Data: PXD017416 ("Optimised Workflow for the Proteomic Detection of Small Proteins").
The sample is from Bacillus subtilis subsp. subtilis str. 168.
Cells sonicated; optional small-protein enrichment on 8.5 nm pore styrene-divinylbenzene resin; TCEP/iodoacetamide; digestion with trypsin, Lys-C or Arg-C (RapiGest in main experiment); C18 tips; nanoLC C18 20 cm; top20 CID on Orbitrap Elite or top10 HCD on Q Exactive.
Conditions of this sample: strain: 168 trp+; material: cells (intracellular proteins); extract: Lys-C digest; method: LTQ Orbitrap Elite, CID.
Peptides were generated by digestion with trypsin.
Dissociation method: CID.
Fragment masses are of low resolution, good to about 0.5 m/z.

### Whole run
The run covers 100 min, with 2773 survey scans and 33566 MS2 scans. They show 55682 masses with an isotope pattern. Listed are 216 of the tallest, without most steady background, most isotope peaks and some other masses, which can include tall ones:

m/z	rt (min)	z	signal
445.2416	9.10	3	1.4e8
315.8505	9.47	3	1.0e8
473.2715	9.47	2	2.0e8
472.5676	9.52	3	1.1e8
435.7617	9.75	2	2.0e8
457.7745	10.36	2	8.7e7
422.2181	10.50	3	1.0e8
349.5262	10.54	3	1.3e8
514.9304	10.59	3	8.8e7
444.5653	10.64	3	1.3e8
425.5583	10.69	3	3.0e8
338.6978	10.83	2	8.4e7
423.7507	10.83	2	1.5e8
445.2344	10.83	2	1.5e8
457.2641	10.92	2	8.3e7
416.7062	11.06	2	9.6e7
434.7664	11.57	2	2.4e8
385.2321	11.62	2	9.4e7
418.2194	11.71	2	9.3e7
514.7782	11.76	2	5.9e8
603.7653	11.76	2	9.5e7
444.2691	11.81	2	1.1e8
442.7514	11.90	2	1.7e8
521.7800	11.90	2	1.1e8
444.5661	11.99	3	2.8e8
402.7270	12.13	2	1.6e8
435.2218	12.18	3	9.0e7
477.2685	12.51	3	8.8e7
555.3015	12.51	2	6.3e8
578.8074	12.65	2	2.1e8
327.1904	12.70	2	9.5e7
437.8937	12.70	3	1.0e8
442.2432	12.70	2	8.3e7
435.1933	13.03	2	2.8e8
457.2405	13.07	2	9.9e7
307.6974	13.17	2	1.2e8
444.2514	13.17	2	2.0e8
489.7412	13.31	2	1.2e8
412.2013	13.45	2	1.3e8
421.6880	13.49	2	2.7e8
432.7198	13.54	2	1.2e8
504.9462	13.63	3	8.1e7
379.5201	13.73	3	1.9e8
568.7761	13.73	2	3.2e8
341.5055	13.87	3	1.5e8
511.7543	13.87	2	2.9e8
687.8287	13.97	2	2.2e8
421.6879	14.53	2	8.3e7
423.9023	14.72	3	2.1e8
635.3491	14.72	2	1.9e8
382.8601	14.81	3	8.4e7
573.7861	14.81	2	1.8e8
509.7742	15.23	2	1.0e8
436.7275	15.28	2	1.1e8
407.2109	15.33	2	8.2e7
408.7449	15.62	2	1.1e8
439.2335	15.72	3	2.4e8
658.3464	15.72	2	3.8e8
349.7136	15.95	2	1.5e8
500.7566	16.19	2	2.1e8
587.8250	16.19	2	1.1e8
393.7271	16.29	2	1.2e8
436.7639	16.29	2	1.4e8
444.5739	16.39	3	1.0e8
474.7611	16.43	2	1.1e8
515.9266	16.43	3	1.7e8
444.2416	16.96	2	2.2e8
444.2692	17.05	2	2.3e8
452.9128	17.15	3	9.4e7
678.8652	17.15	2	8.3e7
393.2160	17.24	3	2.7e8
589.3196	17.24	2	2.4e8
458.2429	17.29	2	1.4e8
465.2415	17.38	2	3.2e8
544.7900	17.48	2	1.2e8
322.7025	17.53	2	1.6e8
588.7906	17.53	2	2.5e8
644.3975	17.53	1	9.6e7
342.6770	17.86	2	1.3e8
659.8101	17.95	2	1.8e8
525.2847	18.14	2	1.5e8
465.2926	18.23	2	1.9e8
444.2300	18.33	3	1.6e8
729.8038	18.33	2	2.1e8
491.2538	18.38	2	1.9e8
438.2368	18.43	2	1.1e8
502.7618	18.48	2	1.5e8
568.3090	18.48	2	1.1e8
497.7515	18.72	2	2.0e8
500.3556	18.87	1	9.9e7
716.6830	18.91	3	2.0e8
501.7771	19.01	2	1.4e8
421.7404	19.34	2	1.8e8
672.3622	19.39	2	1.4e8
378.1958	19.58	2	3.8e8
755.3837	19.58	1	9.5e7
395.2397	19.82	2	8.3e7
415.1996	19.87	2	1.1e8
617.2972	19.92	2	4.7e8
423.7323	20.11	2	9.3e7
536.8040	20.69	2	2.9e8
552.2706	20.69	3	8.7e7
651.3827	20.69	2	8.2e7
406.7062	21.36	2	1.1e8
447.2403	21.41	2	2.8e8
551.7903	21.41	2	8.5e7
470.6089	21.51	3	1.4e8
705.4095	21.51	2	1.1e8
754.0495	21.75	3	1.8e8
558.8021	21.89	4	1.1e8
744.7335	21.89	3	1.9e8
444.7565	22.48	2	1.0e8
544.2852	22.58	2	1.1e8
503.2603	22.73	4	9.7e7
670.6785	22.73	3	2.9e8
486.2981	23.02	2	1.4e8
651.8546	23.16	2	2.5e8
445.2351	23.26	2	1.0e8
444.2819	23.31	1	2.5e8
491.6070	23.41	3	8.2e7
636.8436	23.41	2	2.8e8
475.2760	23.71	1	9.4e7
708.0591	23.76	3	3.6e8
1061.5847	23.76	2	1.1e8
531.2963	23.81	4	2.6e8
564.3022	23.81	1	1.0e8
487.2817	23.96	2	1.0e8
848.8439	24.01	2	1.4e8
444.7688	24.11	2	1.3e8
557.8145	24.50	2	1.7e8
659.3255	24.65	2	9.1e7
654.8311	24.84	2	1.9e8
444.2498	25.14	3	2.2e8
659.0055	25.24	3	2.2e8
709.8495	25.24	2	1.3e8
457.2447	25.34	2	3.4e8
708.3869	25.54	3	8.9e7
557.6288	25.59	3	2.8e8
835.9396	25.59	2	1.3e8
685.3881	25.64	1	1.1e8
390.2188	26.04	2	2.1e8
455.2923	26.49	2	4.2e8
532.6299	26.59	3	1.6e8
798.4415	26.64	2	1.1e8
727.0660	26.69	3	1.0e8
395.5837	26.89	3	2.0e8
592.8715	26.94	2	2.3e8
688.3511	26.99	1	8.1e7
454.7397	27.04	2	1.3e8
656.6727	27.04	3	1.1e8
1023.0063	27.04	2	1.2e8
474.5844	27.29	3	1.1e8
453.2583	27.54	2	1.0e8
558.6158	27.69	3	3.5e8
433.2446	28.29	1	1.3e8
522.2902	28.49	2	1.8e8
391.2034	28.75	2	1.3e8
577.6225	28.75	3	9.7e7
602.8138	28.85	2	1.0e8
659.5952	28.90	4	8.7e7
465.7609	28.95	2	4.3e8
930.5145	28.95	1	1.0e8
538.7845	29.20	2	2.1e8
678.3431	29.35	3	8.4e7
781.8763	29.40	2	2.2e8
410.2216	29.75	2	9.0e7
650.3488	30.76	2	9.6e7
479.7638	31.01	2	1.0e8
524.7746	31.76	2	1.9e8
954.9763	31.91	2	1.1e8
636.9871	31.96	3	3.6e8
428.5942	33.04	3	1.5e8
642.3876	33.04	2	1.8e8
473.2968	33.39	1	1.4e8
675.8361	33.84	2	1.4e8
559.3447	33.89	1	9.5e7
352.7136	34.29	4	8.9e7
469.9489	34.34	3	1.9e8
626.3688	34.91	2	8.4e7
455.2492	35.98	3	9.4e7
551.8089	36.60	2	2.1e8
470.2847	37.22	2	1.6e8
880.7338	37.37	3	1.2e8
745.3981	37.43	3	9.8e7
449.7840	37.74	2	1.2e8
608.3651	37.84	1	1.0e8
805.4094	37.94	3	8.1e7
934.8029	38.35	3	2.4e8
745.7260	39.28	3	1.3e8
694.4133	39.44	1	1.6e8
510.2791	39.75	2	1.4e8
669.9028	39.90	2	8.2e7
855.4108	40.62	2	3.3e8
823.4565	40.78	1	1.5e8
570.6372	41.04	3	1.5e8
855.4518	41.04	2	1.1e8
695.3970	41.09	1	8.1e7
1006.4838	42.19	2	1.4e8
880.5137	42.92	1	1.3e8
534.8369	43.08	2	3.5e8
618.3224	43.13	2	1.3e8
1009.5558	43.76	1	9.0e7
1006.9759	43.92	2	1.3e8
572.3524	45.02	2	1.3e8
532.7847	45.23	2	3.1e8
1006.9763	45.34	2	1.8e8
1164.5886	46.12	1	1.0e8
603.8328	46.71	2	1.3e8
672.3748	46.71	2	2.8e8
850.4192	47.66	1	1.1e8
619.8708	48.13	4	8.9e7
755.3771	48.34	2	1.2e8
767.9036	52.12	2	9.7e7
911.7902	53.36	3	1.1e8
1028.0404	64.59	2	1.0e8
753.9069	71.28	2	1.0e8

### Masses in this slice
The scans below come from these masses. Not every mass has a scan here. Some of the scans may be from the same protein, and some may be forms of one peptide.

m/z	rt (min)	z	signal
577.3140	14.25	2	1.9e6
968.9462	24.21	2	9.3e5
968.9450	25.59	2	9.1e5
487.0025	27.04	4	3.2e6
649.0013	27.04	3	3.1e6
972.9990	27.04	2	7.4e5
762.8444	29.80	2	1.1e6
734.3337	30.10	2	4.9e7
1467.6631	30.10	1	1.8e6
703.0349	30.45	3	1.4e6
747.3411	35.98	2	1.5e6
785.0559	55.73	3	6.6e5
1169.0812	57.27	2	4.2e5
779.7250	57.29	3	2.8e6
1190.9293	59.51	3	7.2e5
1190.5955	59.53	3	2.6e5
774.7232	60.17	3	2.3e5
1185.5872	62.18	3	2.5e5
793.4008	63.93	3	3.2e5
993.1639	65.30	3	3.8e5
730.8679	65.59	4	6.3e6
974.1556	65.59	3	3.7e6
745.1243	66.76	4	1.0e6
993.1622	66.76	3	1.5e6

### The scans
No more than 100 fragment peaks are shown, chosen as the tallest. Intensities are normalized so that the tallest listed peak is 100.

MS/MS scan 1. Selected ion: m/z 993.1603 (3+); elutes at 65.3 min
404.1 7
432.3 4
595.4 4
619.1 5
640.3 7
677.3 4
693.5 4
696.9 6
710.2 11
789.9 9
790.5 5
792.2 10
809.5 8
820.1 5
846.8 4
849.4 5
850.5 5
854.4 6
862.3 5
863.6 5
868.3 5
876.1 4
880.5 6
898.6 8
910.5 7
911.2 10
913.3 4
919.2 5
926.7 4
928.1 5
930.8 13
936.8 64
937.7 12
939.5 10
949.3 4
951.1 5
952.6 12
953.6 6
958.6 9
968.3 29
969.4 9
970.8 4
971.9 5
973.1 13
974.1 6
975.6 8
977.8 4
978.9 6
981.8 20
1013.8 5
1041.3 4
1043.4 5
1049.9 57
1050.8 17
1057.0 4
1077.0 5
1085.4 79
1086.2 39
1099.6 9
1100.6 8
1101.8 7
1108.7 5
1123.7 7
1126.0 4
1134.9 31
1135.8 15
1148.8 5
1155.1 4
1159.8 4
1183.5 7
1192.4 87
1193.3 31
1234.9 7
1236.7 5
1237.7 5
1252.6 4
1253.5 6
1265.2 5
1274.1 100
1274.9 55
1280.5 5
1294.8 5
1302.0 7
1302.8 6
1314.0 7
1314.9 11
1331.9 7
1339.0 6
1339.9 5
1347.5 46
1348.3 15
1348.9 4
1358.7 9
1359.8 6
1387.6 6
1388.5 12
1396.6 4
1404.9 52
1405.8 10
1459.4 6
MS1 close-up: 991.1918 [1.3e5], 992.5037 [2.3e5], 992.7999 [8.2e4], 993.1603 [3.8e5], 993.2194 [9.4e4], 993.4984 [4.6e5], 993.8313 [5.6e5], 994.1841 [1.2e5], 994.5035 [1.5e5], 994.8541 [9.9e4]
Candidates, best first:
#1 AVNFYDVAYDLENALRGSEE[Carbamidomethyl]FTRLK (prob. 55%)
#2 AVNFYDVAYDLENALRGSE[Carbamidomethyl]EFTRLK (prob. 15%)
Source protein: UPF0342 protein YheA (yheA, O07542), if the peptide is right
Assigned peaks (top candidate): y(6) at 850.5, y(13)^2+ at 789.9, y(15)^2+ at 910.5, y(16)^2+ at 968.3, y(17)^2+ at 1049.9, y(18)^2+ at 1085.4, y(19)^2+ at 1134.9, y(20)^2+ at 1192.4, y(21)^2+ at 1274.1, y(22)^2+ at 1347.5, y(23)^3+ at 936.8, b(4) at 432.3, b(5) at 595.4, b(6) at 710.2, b(7) at 809.5, b(8) at 880.5, b(9) at 1043.4, b(16)^2+ at 928.1, b(7)-NH3 at 792.2

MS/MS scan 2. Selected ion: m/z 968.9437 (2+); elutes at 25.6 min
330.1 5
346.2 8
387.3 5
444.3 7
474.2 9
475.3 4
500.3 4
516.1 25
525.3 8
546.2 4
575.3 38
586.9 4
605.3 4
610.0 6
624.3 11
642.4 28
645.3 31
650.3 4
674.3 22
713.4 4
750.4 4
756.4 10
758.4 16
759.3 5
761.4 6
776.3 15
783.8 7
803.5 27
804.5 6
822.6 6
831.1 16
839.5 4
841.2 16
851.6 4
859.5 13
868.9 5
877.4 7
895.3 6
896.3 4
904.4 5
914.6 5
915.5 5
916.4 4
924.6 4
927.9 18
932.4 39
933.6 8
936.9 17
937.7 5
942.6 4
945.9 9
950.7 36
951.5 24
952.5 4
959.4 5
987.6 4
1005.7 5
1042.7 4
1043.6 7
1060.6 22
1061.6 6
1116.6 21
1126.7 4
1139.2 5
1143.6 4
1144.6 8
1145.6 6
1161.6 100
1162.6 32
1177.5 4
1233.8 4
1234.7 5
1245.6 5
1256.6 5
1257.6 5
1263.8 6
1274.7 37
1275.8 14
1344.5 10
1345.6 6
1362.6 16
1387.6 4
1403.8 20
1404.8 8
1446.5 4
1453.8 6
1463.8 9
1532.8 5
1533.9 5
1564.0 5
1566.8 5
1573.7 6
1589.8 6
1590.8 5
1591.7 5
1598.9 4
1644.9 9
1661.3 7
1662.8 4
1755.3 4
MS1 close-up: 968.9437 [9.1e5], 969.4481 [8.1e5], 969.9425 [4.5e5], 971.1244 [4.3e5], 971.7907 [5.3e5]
Candidates, best first:
#1 Q[Deamidated]M[Oxidation]AGEEITQEEVTQAQK (prob. 99%)
Source protein: UPF0342 protein YheA (yheA, O07542)
Assigned peaks: y(3) at 346.2, y(4) at 474.2, y(5) at 575.3, y(6) at 674.3, y(7) at 803.5, y(8) at 932.4, y(9) at 1060.6, y(10) at 1161.6, y(11) at 1274.7, y(12) at 1403.8, y(13) at 1532.8, y(14) at 1589.8, y(15)^2+ at 831.1, b(7) at 776.3, b(8) at 877.4, b(12) at 1362.6, b(13) at 1463.8, b(15) at 1662.8, y(8)-H2O at 914.6, y(8)-NH3 at 915.5, y(9)-H2O at 1042.7, y(10)-H2O at 1143.6, y(10)-NH3 at 1144.6, y(11)-H2O at 1256.6, y(11)-NH3 at 1257.6, b(3)-H2O at 330.1, b(4)-H2O at 387.3, b(5)-H2O at 516.1, b(6)-H2O at 645.3, b(7)-H2O at 758.4, b(8)-H2O at 859.5, b(10)-H2O at 1116.6, b(11)-H2O at 1245.6, b(12)-H2O at 1344.5, b(13)-NH3 at 1446.5, b(14)-H2O at 1573.7, b(15)-H2O at 1644.9, y(7) 13C at 804.5, y(9) 13C at 1061.6, y(10)-NH3 13C at 1145.6, y(10) 13C at 1162.6, y(11) 13C at 1275.8, y(12) 13C at 1404.8, y(13) 13C at 1533.9, y(14) 13C at 1590.8

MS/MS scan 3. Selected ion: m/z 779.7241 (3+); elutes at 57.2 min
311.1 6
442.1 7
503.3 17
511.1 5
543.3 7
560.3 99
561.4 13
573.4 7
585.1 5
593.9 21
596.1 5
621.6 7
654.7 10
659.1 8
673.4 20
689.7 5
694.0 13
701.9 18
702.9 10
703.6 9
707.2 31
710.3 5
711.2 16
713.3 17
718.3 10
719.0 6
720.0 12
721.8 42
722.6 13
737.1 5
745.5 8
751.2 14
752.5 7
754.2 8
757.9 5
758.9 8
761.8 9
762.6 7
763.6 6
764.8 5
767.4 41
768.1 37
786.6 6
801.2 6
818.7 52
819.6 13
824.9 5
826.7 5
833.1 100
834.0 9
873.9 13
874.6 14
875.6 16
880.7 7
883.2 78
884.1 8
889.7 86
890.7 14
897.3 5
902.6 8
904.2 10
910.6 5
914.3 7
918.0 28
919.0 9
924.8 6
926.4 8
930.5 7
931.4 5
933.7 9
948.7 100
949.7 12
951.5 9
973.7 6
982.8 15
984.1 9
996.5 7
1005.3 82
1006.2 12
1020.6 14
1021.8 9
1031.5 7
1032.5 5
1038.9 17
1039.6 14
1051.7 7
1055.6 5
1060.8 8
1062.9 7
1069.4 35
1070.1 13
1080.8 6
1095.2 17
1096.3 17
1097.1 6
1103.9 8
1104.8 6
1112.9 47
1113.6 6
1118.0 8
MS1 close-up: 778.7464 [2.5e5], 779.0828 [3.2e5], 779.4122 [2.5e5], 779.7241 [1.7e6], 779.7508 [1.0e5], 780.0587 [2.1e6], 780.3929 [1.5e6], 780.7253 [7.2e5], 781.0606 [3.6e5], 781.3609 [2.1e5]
Candidates, best first:
#1 ISQLMEAEQRMSM[Oxidation]LIGELNK (prob. 98%)
Source protein: UPF0342 protein YheA (yheA, O07542)
Assigned peaks: y(4) at 503.3, y(5) at 560.3, y(6) at 673.4, y(7) at 786.6, y(8) at 933.7, y(9) at 1020.6, y(11)^2+ at 654.7, y(12)^2+ at 718.3, y(14)^2+ at 818.7, y(15)^2+ at 883.2, y(16)^2+ at 948.7, y(17)^2+ at 1005.3, y(18)^2+ at 1069.4, y(18)^3+ at 713.3, y(19)^2+ at 1112.9, b(4) at 442.1, b(5) at 573.4, b(8) at 902.6, b(10)^2+ at 593.9, b(14)^2+ at 833.1, b(15)^2+ at 889.7, b(16)^2+ at 918.0, b(17)^2+ at 982.8, b(18)^2+ at 1038.9, y(5)-NH3 at 543.3, b(12)-H2O^2+ at 694.0, b(13)-H2O^2+ at 767.4, y(5) 13C at 561.4

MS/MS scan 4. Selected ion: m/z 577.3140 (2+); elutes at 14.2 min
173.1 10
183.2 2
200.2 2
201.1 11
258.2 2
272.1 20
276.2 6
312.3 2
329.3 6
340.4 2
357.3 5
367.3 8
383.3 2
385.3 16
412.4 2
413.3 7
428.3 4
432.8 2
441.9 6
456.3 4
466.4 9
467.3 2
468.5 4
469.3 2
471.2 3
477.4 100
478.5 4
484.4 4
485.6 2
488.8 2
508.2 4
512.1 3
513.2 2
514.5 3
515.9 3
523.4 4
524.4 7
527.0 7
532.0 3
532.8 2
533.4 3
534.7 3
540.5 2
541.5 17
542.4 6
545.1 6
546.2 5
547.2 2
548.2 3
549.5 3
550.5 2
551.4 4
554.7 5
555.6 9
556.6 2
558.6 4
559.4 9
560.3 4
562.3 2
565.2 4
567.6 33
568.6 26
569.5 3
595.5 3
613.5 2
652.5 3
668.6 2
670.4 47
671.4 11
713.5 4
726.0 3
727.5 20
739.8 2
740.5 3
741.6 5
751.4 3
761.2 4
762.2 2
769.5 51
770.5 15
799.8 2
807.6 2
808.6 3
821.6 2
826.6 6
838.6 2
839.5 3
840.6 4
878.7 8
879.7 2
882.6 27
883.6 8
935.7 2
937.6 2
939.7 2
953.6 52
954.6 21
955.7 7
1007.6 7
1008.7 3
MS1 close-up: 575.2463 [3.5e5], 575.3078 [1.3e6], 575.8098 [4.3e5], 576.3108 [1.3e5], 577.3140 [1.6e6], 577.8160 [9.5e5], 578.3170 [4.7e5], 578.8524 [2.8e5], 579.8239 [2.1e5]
Candidates, best first:
#1 TVALVQ[Deamidated]QHEK (prob. 90%)
#2 TVALVQQ[Deamidated]HEK (prob. 5%)
Source protein: UPF0342 protein YheA (yheA, O07542)
Assigned peaks (top candidate): y(2) at 276.2, y(3) at 413.3, y(4) at 541.5, y(5) at 670.4, y(6) at 769.5, y(7) at 882.6, y(8) at 953.6, y(8)^2+ at 477.4, b(2) at 201.1, b(3) at 272.1, b(4) at 385.3, b(5) at 484.4, b(6) at 613.5, b(7) at 741.6, b(9) at 1007.6, y(2)-H2O at 258.2, b(2)-H2O at 183.2, b(4)-H2O at 367.3, b(5)-H2O at 466.4, b(6)-H2O at 595.5, a(2) at 173.1, a(4) at 357.3, b(5)-H2O 13C at 467.3, y(4) 13C at 542.4, y(5) 13C at 671.4, y(6) 13C at 770.5, y(7) 13C at 883.6, y(8) 13C at 954.6, b(9) 13C at 1008.7

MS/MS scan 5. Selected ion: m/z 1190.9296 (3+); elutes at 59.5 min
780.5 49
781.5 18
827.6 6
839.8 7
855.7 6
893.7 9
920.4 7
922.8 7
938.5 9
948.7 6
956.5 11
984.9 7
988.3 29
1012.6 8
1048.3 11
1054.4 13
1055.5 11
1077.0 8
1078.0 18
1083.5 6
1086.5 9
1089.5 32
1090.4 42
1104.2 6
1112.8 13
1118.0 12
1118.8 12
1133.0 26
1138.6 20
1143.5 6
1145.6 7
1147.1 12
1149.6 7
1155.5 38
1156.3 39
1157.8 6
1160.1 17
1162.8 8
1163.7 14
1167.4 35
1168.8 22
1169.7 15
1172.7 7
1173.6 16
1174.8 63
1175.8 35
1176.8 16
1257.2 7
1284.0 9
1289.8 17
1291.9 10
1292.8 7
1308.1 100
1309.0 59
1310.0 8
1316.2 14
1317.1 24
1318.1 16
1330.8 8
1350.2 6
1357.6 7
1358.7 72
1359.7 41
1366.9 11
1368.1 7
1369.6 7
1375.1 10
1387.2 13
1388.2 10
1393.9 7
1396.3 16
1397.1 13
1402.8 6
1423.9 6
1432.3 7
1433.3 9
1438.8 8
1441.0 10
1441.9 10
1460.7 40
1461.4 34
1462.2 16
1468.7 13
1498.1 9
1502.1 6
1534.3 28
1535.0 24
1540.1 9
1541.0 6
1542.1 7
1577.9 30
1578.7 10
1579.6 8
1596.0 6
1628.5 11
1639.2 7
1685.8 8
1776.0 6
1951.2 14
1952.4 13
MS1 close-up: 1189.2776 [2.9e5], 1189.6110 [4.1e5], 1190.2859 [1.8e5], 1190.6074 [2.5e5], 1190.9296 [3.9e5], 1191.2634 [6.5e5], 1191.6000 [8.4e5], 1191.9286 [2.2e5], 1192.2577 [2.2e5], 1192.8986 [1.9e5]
Candidates, best first:
#1 SIDTSM[Oxidation]GFTPLAGVAMGTRSGN[Deamidated]IDPALIPYIMEK (prob. 85%)
Source protein: Acetate kinase (ackA, P37877)
Assigned peaks: y(6) at 780.5, y(7) at 893.7, y(10) at 1174.8, y(11) at 1289.8, y(12) at 1402.8, y(19)^2+ at 1054.4, y(20)^2+ at 1089.5, y(25)^2+ at 1308.1, y(26)^2+ at 1358.7, y(27)^2+ at 1432.3, y(28)^2+ at 1460.7, y(29)^2+ at 1534.3, y(31)^2+ at 1628.5, b(9) at 956.5, b(14) at 1393.9, b(16) at 1596.0, b(28)^2+ at 1396.3, y(10)-NH3 at 1157.8, b(9)-H2O at 938.5, b(27)-H2O^2+ at 1330.8, y(30)^2+ or b(16)-H2O at 1577.9, y(6) 13C at 781.5, y(10) 13C at 1175.8

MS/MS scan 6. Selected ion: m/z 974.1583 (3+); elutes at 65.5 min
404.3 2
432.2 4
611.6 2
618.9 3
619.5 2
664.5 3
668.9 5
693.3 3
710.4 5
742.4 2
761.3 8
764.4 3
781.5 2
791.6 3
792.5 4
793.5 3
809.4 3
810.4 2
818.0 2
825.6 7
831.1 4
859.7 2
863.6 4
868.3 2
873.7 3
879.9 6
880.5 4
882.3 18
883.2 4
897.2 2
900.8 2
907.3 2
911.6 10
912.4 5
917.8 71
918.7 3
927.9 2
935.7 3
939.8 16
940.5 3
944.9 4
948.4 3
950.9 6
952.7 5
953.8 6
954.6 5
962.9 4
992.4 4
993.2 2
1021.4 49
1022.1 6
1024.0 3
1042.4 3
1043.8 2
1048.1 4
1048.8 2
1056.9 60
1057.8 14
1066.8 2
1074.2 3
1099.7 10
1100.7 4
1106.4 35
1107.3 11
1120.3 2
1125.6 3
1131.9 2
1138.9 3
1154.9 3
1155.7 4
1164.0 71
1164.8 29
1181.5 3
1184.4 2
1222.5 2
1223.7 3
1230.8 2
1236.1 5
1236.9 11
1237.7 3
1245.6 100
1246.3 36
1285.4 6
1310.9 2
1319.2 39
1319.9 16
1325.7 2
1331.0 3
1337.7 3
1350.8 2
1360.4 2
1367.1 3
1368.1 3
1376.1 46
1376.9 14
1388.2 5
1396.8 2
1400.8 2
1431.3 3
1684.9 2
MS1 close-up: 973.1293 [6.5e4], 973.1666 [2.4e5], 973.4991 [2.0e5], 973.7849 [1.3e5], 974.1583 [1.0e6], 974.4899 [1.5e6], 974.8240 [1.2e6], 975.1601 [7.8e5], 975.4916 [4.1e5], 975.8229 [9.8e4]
Candidates, best first:
#1 AVNFYDVAYDLENALRGSEEFTRLK (prob. 99%)
Source protein: UPF0342 protein YheA (yheA, O07542)
Assigned peaks: y(5) at 664.5, y(10) at 1222.5, y(13)^2+ at 761.3, y(14)^2+ at 825.6, y(15)^2+ at 882.3, y(16)^2+ at 939.8, y(17)^2+ at 1021.4, y(18)^2+ at 1056.9, y(19)^2+ at 1106.4, y(20)^2+ at 1164.0, y(21)^2+ at 1245.6, y(23)^2+ at 1376.1, y(23)^3+ at 917.8, b(4) at 432.2, b(6) at 710.4, b(7) at 809.4, b(8) at 880.5, b(12) at 1400.8, y(21)-NH3^2+ at 1236.9, y(23)-H2O^3+ at 911.6, b(6)-NH3 at 693.3, b(7) 13C at 810.4

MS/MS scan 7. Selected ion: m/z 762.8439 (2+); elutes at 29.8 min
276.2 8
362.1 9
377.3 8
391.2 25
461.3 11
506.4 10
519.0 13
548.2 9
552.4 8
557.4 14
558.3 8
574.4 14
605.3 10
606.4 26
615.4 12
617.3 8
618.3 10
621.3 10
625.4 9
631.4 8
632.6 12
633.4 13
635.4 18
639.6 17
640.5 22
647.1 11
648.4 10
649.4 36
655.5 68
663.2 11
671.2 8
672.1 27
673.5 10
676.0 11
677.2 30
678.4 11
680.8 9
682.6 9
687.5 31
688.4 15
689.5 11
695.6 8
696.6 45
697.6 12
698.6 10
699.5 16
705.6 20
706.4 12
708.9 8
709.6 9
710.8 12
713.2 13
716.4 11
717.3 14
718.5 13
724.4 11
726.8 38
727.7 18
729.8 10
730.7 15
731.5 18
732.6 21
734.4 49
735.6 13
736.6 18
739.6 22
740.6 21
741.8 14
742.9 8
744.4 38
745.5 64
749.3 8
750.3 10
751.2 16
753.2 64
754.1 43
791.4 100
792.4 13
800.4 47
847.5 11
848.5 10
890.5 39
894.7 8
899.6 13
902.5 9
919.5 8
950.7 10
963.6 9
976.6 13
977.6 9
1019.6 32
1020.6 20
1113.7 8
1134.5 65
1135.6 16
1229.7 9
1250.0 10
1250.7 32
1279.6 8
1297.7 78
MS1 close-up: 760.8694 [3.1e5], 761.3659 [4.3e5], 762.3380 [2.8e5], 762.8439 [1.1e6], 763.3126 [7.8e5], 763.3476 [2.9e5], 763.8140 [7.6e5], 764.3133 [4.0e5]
Candidates, best first: no peptide assigned

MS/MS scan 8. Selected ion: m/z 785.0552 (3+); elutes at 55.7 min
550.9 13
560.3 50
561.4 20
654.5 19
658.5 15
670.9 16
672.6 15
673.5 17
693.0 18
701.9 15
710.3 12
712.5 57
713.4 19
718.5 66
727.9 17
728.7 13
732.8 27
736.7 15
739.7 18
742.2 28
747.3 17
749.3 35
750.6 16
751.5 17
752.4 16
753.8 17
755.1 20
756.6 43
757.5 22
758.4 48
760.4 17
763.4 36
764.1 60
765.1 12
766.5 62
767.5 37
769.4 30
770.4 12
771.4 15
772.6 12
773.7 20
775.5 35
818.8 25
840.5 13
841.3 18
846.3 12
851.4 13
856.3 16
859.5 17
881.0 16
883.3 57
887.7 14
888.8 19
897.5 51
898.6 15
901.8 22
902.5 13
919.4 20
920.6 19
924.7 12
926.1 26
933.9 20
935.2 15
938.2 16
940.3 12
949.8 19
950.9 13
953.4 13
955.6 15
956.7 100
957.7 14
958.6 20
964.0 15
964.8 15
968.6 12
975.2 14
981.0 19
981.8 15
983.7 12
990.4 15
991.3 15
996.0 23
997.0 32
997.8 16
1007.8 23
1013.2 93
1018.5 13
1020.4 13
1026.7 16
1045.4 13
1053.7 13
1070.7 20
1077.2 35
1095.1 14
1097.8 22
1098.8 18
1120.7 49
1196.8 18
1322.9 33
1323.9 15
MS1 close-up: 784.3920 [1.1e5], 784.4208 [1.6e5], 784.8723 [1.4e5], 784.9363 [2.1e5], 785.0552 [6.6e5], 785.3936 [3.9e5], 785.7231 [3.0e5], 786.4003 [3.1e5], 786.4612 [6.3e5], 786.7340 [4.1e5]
Relative to scan 3, the neutral mass is about 15.99 Da heavier. Shared peaks include scan 3's y(5), y(6), y(9), y(11)^2+ and y(15)^2+. Moved by the same mass, divided by the ion's charge: that scan's b(15)^2+ to 897.5, b(16)^2+ to 926.1, b(17)^2+ to 990.4, y(16)^2+ to 956.7, y(17)^2+ to 1013.2.
Candidates, best first:
#1 ISQLM[Oxidation]EAEQRMSM[Oxidation]LIGELNK (prob. 85%)
#2 ISQLM[Oxidation]EAEQRM[Oxidation]SMLIGELNK (prob. 10%)
Source protein: UPF0342 protein YheA (yheA, O07542)
Assigned peaks (top candidate): y(5) at 560.3, y(6) at 673.5, y(9) at 1020.4, y(11)^2+ at 654.5, y(15)^2+ at 883.3, y(16)^2+ at 956.7, y(17)^2+ at 1013.2, y(18)^2+ at 1077.2, y(19)^2+ at 1120.7, b(15)^2+ at 897.5, b(16)^2+ at 926.1, b(17)^2+ at 990.4, b(13)-H2O^2+ at 775.5, y(5) 13C at 561.4

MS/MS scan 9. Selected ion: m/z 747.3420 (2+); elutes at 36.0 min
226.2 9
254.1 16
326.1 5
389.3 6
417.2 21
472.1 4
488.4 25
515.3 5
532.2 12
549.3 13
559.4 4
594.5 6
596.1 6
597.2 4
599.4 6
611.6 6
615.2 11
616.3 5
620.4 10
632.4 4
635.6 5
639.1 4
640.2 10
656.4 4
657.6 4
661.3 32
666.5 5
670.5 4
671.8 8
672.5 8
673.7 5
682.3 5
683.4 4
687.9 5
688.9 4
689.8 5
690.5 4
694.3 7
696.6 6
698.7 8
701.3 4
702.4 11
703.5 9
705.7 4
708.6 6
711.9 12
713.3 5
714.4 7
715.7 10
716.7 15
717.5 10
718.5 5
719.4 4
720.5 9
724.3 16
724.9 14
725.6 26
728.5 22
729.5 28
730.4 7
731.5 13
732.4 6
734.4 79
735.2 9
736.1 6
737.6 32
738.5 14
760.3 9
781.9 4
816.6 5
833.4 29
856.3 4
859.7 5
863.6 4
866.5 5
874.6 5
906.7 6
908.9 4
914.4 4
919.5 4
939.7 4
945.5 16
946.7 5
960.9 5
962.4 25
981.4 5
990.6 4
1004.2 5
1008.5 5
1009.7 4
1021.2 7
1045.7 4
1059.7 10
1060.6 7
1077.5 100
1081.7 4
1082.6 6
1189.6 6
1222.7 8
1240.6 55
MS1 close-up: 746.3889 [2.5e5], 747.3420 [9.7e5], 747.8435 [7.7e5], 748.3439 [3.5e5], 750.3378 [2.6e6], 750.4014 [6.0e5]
Candidates, best first:
#1 [Delta:H(2)C(2)]-NLYDEVNADESAK (prob. 85%)
Source protein: UPF0342 protein YheA (yheA, O07542)
Assigned peaks: y(5) at 549.3, y(6) at 620.4, y(7) at 734.4, y(8) at 833.4, y(9) at 962.4, y(10) at 1077.5, y(11) at 1240.6, b(2) at 254.1, b(3) at 417.2, b(4) at 532.2, b(5) at 661.3, b(6) at 760.3, b(7) at 874.6, b(8) at 945.5, b(10) at 1189.6, b(4)-NH3 at 515.3, a(2) at 226.2, a(3) at 389.3, y(7) 13C at 735.2, b(8) 13C at 946.7

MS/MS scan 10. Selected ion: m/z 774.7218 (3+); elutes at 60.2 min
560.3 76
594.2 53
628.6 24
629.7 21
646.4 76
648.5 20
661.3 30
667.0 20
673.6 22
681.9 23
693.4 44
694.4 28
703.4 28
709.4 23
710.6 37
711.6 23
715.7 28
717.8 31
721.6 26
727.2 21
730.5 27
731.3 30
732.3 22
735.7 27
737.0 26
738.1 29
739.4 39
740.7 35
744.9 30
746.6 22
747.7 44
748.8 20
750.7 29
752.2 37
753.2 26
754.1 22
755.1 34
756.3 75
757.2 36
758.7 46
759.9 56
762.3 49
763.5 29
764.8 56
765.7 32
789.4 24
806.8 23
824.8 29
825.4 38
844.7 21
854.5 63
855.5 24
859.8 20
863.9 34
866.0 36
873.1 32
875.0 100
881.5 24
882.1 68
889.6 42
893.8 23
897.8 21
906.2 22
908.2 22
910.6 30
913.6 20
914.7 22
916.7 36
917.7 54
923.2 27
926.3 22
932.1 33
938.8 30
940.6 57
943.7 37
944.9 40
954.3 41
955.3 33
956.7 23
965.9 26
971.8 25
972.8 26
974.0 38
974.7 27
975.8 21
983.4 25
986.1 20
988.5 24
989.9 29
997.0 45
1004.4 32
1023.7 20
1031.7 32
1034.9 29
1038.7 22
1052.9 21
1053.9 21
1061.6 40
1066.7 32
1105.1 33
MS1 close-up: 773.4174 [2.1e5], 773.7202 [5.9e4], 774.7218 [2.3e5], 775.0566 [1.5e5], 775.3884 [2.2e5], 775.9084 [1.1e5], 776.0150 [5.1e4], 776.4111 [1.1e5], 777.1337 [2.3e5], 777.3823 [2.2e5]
Against scan 3, the neutral mass is about 15.01 Da lighter. The peaks in common include scan 3's b(10)^2+ and y(5). Moved by the same mass, divided by the ion's charge: that scan's b(14)^2+ to 825.4, b(15)^2+ to 882.1, b(16)^2+ to 910.6, b(18)^2+ to 1031.7, y(12)^2+ to 710.6.
Candidates, best first:
#1 ISQ[Deamidated]LMEAEQRMSMLIGELNK (prob. 95%)
Source protein: UPF0342 protein YheA (yheA, O07542)
Assigned peaks: y(5) at 560.3, y(8) at 917.7, y(9) at 1004.4, y(11)^2+ at 646.4, y(12)^2+ at 710.6, y(15)^2+ at 875.0, y(16)^2+ at 940.6, y(17)^2+ at 997.0, y(18)^2+ at 1061.6, y(19)^2+ at 1105.1, b(10)^2+ at 594.2, b(14)^2+ at 825.4, b(15)^2+ at 882.1, b(16)^2+ at 910.6, b(18)^2+ at 1031.7, b(6) or b(12)^2+ at 703.4

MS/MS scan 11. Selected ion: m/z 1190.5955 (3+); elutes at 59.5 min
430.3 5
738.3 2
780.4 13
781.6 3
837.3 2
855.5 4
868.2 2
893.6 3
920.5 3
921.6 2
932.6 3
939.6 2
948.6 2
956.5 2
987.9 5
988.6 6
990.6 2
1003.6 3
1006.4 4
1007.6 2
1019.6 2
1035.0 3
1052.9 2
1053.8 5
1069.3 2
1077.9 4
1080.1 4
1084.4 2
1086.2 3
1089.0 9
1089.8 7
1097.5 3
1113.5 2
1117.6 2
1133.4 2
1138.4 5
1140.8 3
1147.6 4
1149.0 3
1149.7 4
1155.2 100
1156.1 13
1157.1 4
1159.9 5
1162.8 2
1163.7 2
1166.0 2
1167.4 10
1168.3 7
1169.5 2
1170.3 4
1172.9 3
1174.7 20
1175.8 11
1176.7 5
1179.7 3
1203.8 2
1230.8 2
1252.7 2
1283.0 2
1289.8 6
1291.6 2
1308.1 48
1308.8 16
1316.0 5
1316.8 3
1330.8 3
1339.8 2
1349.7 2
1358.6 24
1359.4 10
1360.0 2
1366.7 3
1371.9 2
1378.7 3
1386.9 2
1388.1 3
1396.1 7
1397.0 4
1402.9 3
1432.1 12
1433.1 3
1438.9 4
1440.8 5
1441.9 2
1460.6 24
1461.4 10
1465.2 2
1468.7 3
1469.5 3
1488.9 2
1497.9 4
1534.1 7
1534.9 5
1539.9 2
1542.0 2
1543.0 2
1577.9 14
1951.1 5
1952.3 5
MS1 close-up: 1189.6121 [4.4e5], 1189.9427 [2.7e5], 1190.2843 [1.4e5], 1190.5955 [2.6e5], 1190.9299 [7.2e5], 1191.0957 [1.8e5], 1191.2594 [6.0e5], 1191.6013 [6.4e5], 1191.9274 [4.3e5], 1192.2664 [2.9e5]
Relative to scan 5, the neutral mass is about 1.00 Da lighter. The peaks in common include scan 5's y(11), y(12), y(20)^2+, y(25)^2+, y(26)^2+, y(27)^2+, y(28)^2+ and y(29)^2+.
Candidates, best first:
#1 SIDTSM[Oxidation]GFTPLAGVAMGTRSGNIDPALIPYIMEK (prob. 99%)
Source protein: Acetate kinase (ackA, P37877)
Assigned peaks: y(6) at 780.4, y(7) at 893.6, y(10) at 1174.7, y(11) at 1289.8, y(12) at 1402.9, y(20)^2+ at 1089.0, y(22)^2+ at 1167.4, y(25)^2+ at 1308.1, y(26)^2+ at 1358.6, y(27)^2+ at 1432.1, y(28)^2+ at 1460.6, y(29)^2+ at 1534.1, b(8) at 855.5, b(9) at 956.5, y(6) 13C at 781.6, y(10) 13C at 1175.8

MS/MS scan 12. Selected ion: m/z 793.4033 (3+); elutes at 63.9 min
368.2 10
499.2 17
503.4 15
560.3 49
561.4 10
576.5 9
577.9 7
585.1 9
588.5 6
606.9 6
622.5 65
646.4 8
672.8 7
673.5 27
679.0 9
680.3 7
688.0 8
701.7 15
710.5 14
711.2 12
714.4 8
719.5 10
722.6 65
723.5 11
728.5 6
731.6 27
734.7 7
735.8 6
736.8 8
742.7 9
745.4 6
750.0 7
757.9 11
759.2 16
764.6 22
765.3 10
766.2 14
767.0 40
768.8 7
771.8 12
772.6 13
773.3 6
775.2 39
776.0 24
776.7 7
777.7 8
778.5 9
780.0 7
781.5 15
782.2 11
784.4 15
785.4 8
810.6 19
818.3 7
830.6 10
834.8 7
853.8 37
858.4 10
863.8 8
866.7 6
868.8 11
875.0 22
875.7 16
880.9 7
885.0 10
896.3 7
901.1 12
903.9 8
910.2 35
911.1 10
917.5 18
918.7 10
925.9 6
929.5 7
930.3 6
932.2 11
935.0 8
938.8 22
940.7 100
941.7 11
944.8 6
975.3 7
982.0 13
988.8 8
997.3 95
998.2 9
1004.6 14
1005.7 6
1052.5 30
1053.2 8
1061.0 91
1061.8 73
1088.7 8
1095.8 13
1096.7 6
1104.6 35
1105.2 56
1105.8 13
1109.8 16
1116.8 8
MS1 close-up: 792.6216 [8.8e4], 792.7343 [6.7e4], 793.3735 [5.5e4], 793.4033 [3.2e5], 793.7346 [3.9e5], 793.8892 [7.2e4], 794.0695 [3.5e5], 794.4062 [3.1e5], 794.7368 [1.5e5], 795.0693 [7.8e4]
Relative to scan 8, this peptide measures about 25.04 Da heavier. The peaks in common include that scan's y(5) and y(6). Moved by the same mass, divided by the ion's charge: that scan's b(15)^2+ to 910.2, b(16)^2+ to 938.8.
Candidates, best first:
#1 [Carbamidomethyl]-ISQLMEAEQRMSMLIGELNK (prob. 80%)
Source protein: UPF0342 protein YheA (yheA, O07542), if the peptide is right
Assigned peaks: y(4) at 503.4, y(5) at 560.3, y(6) at 673.5, y(8) at 917.5, y(9) at 1004.6, y(11)^2+ at 646.4, y(12)^2+ at 710.5, y(13)^2+ at 775.2, y(14)^2+ at 810.6, y(15)^2+ at 875.0, y(16)^2+ at 940.7, y(17)^2+ at 997.3, y(18)^2+ at 1061.0, y(19)^2+ at 1104.6, b(4) at 499.2, b(10)^2+ at 622.5, b(11)^2+ at 688.0, b(12)^2+ at 731.6, b(14)^2+ at 853.8, b(15)^2+ at 910.2, b(16)^2+ at 938.8, b(19)^2+ at 1116.8, b(3)-H2O at 368.2, b(12)-H2O^2+ at 722.6, y(5) 13C at 561.4, y(8) 13C at 918.7, y(9) 13C at 1005.7

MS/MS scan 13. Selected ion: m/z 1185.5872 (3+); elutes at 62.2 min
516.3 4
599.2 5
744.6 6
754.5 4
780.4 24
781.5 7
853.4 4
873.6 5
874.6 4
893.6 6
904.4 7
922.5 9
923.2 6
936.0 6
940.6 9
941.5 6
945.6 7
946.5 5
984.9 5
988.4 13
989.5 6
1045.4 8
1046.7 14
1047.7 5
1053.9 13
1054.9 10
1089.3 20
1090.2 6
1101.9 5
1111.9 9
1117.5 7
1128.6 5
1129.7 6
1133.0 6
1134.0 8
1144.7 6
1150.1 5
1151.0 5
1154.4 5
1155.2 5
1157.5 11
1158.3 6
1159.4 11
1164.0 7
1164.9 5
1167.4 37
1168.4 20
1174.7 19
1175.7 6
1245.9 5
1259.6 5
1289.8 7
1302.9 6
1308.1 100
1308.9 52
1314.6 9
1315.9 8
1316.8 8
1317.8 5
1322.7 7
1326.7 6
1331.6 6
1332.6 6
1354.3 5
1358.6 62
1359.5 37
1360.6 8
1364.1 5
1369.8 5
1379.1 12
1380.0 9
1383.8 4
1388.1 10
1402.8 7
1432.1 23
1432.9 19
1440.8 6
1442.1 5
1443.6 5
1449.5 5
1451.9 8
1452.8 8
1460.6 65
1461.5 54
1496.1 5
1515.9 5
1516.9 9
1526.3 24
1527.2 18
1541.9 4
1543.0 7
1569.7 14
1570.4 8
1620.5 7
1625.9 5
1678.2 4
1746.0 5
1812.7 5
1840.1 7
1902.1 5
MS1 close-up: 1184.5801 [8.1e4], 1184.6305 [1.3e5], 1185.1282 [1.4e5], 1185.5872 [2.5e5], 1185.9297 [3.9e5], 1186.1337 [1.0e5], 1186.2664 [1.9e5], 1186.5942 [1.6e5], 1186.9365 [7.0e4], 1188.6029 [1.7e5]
Against scan 5, the neutral mass is about 16.03 Da lighter. Shared peaks include scan 5's y(10), y(11), y(12), y(20)^2+, y(25)^2+, y(26)^2+, y(27)^2+ and y(28)^2+. Shifted by that mass, divided by the ion's charge: scan 5's b(9) to 940.6, b(28)^2+ to 1388.1, y(29)^2+ to 1526.3, y(31)^2+ to 1620.5.
Candidates, best first:
#1 SIDTSMGFTPLAGVAMGTRSGN[Deamidated]IDPALIPYIMEK (prob. 70%)
Source protein: Acetate kinase (ackA, P37877), if the peptide is right
Assigned peaks: y(6) at 780.4, y(7) at 893.6, y(10) at 1174.7, y(11) at 1289.8, y(12) at 1402.8, y(19)^2+ at 1053.9, y(20)^2+ at 1089.3, y(22)^2+ at 1167.4, y(24)^2+ at 1259.6, y(25)^2+ at 1308.1, y(26)^2+ at 1358.6, y(27)^2+ at 1432.1, y(28)^2+ at 1460.6, y(29)^2+ at 1526.3, y(30)^2+ at 1569.7, y(31)^2+ at 1620.5, b(9) at 940.6, b(28)^2+ at 1388.1, y(10)-NH3 at 1157.5, b(9)-H2O at 922.5, b(28)-H2O^2+ at 1379.1, y(18)^2+ or y(8)-H2O at 988.4, y(6) 13C at 781.5, b(9) 13C at 941.5, y(10) 13C at 1175.7

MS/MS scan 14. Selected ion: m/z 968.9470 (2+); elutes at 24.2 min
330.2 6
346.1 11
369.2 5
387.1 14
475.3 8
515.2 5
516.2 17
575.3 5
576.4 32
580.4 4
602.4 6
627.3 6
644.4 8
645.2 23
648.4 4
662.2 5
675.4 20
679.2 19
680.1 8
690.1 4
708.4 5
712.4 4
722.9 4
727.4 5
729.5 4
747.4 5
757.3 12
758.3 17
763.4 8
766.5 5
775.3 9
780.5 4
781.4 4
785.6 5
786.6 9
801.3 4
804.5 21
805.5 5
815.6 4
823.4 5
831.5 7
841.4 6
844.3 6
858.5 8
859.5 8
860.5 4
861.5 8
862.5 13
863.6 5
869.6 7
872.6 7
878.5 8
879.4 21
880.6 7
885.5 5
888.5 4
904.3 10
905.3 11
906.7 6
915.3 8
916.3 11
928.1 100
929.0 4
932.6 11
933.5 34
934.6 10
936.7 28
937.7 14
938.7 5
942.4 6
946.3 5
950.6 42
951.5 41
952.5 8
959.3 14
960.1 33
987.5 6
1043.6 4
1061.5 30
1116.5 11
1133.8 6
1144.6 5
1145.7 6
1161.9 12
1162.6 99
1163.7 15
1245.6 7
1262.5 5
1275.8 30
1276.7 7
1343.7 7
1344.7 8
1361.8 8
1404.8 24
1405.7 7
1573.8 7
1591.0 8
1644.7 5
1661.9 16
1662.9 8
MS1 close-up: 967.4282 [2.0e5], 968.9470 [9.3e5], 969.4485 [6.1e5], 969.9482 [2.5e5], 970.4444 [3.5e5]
Candidates, best first:
#1 QM[Oxidation]AGEEITQEEVTQ[Deamidated]AQK (prob. 90%)
#2 QM[Oxidation]AGEEITQEEVTQAQ[Deamidated]K (prob. 5%)
Source protein: UPF0342 protein YheA (yheA, O07542)
Assigned peaks (top candidate): y(3) at 346.1, y(4) at 475.3, y(5) at 576.4, y(6) at 675.4, y(7) at 804.5, y(8) at 933.5, y(9) at 1061.5, y(10) at 1162.6, y(11) at 1275.8, y(12) at 1404.8, y(15) at 1661.9, y(15)^2+ at 831.5, y(16)^2+ at 905.3, b(6) at 662.2, b(7) at 775.3, b(11) at 1262.5, y(9)-H2O at 1043.6, y(10)-H2O at 1144.6, b(3)-NH3 at 330.2, b(4)-NH3 at 387.1, b(5)-H2O at 515.2, b(5)-NH3 at 516.2, b(6)-H2O at 644.4, b(6)-NH3 at 645.2, b(7)-H2O at 757.3, b(7)-NH3 at 758.3, b(8)-H2O at 858.5, b(8)-NH3 at 859.5, b(9)-NH3 at 987.5, b(10)-NH3 at 1116.5, b(11)-NH3 at 1245.6, b(12)-H2O at 1343.7, a(7) at 747.4, precursor-H2O^2+ at 960.1, y(7) 13C at 805.5, b(8)-NH3 13C at 860.5, y(8) 13C at 934.6, y(10) 13C at 1163.7, y(11) 13C at 1276.7, y(12) 13C at 1405.7, y(15) 13C at 1662.9

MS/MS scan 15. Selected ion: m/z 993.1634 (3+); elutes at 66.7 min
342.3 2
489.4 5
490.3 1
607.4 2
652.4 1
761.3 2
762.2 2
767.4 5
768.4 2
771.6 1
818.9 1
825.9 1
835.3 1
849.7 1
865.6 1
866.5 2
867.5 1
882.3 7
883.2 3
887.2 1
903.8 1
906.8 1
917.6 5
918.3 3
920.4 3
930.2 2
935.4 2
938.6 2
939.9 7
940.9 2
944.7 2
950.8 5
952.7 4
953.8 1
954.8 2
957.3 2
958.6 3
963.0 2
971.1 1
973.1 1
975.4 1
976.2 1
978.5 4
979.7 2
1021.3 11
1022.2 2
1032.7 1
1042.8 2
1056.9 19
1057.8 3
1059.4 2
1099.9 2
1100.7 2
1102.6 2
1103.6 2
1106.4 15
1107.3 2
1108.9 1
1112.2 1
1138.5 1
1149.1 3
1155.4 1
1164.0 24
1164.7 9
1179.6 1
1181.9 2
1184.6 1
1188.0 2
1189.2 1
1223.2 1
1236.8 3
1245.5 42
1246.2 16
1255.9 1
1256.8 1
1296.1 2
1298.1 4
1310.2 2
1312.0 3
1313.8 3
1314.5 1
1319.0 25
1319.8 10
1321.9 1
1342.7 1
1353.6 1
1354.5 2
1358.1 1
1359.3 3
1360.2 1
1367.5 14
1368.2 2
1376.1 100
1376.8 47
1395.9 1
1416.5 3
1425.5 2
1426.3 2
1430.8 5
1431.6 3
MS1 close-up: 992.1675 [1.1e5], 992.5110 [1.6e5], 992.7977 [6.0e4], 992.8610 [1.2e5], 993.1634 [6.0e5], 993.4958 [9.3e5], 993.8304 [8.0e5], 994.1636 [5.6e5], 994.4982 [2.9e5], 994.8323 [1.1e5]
Compared with scan 6, the neutral mass is about 57.02 Da heavier. The peaks in common include that scan's y(15)^2+, y(17)^2+, y(18)^2+, y(19)^2+, y(20)^2+, y(21)^2+ and y(23)^2+. Moved by the same mass: scan 6's b(4) to 489.4, b(6) to 767.4.
Candidates, best first:
#1 [Carbamidomethyl]-AVNFYDVAYDLENALRGSEEFTRLK (prob. 85%)
Source protein: UPF0342 protein YheA (yheA, O07542)
Assigned peaks: y(15)^2+ at 882.3, y(17)^2+ at 1021.3, y(18)^2+ at 1056.9, y(19)^2+ at 1106.4, y(20)^2+ at 1164.0, y(21)^2+ at 1245.5, y(22)^2+ at 1319.0, y(23)^2+ at 1376.1, y(24)^2+ at 1425.5, b(3) at 342.3, b(4) at 489.4, b(6) at 767.4, b(8)-NH3 at 920.4, b(4) 13C at 490.3, b(6) 13C at 768.4

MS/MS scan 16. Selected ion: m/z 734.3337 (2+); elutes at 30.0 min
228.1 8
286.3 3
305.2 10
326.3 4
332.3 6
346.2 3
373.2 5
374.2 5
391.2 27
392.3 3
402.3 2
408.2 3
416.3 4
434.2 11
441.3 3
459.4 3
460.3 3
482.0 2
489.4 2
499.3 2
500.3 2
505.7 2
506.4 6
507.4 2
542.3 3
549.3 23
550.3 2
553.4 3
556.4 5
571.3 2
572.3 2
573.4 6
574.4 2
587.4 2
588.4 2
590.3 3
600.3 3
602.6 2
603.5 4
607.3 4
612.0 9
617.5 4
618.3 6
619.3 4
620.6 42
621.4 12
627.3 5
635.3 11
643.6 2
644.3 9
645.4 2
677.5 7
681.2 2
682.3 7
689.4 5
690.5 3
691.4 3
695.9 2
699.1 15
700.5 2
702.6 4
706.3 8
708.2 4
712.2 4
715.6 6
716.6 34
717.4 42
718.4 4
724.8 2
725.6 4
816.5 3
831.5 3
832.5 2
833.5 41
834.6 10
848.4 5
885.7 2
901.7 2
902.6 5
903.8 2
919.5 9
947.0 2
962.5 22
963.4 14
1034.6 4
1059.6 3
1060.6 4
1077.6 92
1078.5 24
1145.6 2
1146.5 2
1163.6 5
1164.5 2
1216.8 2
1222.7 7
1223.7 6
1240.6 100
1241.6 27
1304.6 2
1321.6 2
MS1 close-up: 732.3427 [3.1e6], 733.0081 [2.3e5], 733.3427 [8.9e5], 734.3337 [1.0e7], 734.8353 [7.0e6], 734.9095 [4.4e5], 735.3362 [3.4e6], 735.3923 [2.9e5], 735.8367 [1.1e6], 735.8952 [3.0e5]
Against scan 9, this peptide measures about 26.02 Da lighter. Shared peaks include that scan's y(5), y(8), y(9), y(10) and y(11). Shifted by that mass: scan 9's b(2) to 228.1, b(3) to 391.2, b(4) to 506.4, b(5) to 635.3, b(7) to 848.4.
Candidates, best first:
#1 NLYDEVNADESAK (prob. 99%)
Source protein: UPF0342 protein YheA (yheA, O07542)
Assigned peaks: y(3) at 305.2, y(4) at 434.2, y(5) at 549.3, y(8) at 833.5, y(9) at 962.5, y(10) at 1077.6, y(11) at 1240.6, y(11)^2+ at 620.6, b(2) at 228.1, b(3) at 391.2, b(4) at 506.4, b(5) at 635.3, b(7) at 848.4, b(8) at 919.5, b(9) at 1034.6, b(10) at 1163.6, b(12) at 1321.6, y(4)-H2O at 416.3, y(8)-NH3 at 816.5, y(10)-H2O at 1059.6, y(11)-H2O^2+ at 612.0, b(3)-H2O at 373.2, b(3)-NH3 at 374.2, b(5)-NH3 at 618.3, b(7)-NH3 at 831.5, b(10)-NH3 at 1146.5, b(12)-NH3 at 1304.6, a(5) at 607.3, b(6)-NH3 or y(7)-NH3 at 717.4, b(3) 13C at 392.3, b(4) 13C at 507.4, y(5) 13C at 550.3, b(7)-NH3 13C at 832.5, y(8) 13C at 834.6, y(9) 13C at 963.4, y(10) 13C at 1078.5, b(10) 13C at 1164.5, y(11) 13C at 1241.6

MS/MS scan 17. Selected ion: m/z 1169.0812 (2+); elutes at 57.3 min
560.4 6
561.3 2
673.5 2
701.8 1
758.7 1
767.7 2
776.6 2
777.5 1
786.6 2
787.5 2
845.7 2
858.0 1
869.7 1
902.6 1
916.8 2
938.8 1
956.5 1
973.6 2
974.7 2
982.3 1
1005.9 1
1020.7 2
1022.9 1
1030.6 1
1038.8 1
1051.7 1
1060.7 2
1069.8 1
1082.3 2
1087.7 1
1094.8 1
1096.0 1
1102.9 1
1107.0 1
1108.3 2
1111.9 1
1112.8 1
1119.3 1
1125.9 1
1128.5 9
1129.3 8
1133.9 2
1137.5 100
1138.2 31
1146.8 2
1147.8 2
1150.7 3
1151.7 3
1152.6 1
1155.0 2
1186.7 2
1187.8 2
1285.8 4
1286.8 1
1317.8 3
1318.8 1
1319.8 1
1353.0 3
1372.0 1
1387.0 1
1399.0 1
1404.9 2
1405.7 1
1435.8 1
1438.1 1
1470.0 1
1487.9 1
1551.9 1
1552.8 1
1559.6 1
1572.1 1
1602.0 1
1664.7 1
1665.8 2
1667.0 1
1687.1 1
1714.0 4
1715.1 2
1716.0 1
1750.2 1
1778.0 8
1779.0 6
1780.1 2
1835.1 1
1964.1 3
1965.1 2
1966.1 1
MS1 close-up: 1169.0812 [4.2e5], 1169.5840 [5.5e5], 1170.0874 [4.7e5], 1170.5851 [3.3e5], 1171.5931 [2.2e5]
The same neutral mass as scan 3, in a different charge state and at about the same time. Recurring here: that scan's y(5), y(6) and y(7).
Candidates, best first:
#1 ISQLMEAEQRMSM[Oxidation]LIGELNK (prob. 90%)
Source protein: UPF0342 protein YheA (yheA, O07542)
Assigned peaks: y(5) at 560.4, y(6) at 673.5, y(7) at 786.6, y(10) at 1151.7, b(11) at 1317.8, b(12) at 1404.9, b(13)^2+ at 776.6, b(15) at 1778.0, b(17) at 1964.1, y(5) 13C at 561.3, y(10) 13C at 1152.6, b(11) 13C at 1318.8, b(12) 13C at 1405.7, b(15) 13C at 1779.0, b(17) 13C at 1965.1

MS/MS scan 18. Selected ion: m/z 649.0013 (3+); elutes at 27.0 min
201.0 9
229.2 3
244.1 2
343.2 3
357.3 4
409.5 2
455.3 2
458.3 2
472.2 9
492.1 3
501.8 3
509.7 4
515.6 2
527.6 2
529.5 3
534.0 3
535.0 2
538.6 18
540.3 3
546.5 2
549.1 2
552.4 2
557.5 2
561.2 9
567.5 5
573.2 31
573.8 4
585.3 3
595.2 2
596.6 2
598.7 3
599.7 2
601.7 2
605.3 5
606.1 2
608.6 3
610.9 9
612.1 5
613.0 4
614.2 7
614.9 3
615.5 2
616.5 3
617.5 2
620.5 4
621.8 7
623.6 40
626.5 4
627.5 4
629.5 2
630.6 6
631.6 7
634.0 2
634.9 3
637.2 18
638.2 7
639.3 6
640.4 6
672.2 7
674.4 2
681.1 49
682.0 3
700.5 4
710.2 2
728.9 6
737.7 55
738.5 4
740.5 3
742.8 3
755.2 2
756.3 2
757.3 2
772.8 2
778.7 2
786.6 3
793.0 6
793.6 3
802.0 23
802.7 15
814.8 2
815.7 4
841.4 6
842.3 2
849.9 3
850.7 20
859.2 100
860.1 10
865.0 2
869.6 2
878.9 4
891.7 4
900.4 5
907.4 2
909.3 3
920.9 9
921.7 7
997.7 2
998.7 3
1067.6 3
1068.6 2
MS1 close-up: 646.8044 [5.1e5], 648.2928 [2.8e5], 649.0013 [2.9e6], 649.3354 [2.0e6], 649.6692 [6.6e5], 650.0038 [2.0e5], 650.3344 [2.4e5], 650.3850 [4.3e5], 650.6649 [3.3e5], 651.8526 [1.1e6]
Candidates, best first:
#1 DLNEIDGIGHRVVHGGEK (prob. 99%)
Source protein: Acetate kinase (ackA, P37877)
Assigned peaks: y(12)^2+ at 623.6, y(13)^2+ at 681.1, y(14)^2+ at 737.7, y(15)^2+ at 802.0, y(16)^2+ at 859.2, y(16)^3+ at 573.2, b(2) at 229.2, b(3) at 343.2, b(4) at 472.2, b(5) at 585.3, y(16)-NH3^2+ at 850.7, a(2) at 201.0, y(10)^2+ or b(15)^3+ at 538.6, b(11)^2+ or y(17)^3+ at 610.9

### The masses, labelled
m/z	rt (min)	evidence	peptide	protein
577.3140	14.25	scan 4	TVALVQ[Deamidated]QHEK (site uncertain)	yheA
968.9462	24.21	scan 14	QM[Oxidation]AGEEITQEEVTQ[Deamidated]AQK (site uncertain)	yheA
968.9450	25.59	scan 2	Q[Deamidated]M[Oxidation]AGEEITQEEVTQAQK	yheA
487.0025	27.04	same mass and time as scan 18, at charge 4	DLNEIDGIGHRVVHGGEK	ackA
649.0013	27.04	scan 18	DLNEIDGIGHRVVHGGEK	ackA
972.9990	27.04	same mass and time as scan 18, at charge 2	DLNEIDGIGHRVVHGGEK	ackA
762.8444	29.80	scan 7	not assigned	-
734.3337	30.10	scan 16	NLYDEVNADESAK	yheA
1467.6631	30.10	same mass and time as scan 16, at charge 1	NLYDEVNADESAK	yheA
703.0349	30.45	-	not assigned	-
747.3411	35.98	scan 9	[Delta:H(2)C(2)]-NLYDEVNADESAK	yheA
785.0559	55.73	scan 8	ISQLM[Oxidation]EAEQRMSM[Oxidation]LIGELNK (site uncertain)	yheA
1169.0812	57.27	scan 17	ISQLMEAEQRMSM[Oxidation]LIGELNK	yheA
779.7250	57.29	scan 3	ISQLMEAEQRMSM[Oxidation]LIGELNK	yheA
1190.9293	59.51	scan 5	SIDTSM[Oxidation]GFTPLAGVAMGTRSGN[Deamidated]IDPALIPYIMEK	ackA
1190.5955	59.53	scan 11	SIDTSM[Oxidation]GFTPLAGVAMGTRSGNIDPALIPYIMEK	ackA
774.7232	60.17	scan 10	ISQ[Deamidated]LMEAEQRMSMLIGELNK	yheA
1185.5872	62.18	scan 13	SIDTSMGFTPLAGVAMGTRSGN[Deamidated]IDPALIPYIMEK (uncertain)	ackA, if the peptide is right
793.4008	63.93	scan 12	[Carbamidomethyl]-ISQLMEAEQRMSMLIGELNK (uncertain)	yheA, if the peptide is right
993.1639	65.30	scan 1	AVNFYDVAYDLENALRGSEE[Carbamidomethyl]FTRLK (uncertain)	yheA, if the peptide is right
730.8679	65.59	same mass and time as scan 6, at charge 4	AVNFYDVAYDLENALRGSEEFTRLK	yheA
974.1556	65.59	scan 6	AVNFYDVAYDLENALRGSEEFTRLK	yheA
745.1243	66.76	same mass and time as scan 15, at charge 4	[Carbamidomethyl]-AVNFYDVAYDLENALRGSEEFTRLK	yheA
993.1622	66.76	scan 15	[Carbamidomethyl]-AVNFYDVAYDLENALRGSEEFTRLK	yheA

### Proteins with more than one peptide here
- Scans 2, 3, 4, 6, 8, 9, 10, 14, 15, 16 and 17: 5 peptides of UPF0342 protein YheA (yheA, O07542). These scans cover residues 2-39 and 56-102 of its 117 residues. Scans 1 and 12 may belong here too.
- Scans 5, 11 and 18: 2 peptides of Acetate kinase (ackA, P37877). These scans cover residues 79-96 and 221-254 of its 395 residues. Scan 13 may belong here too.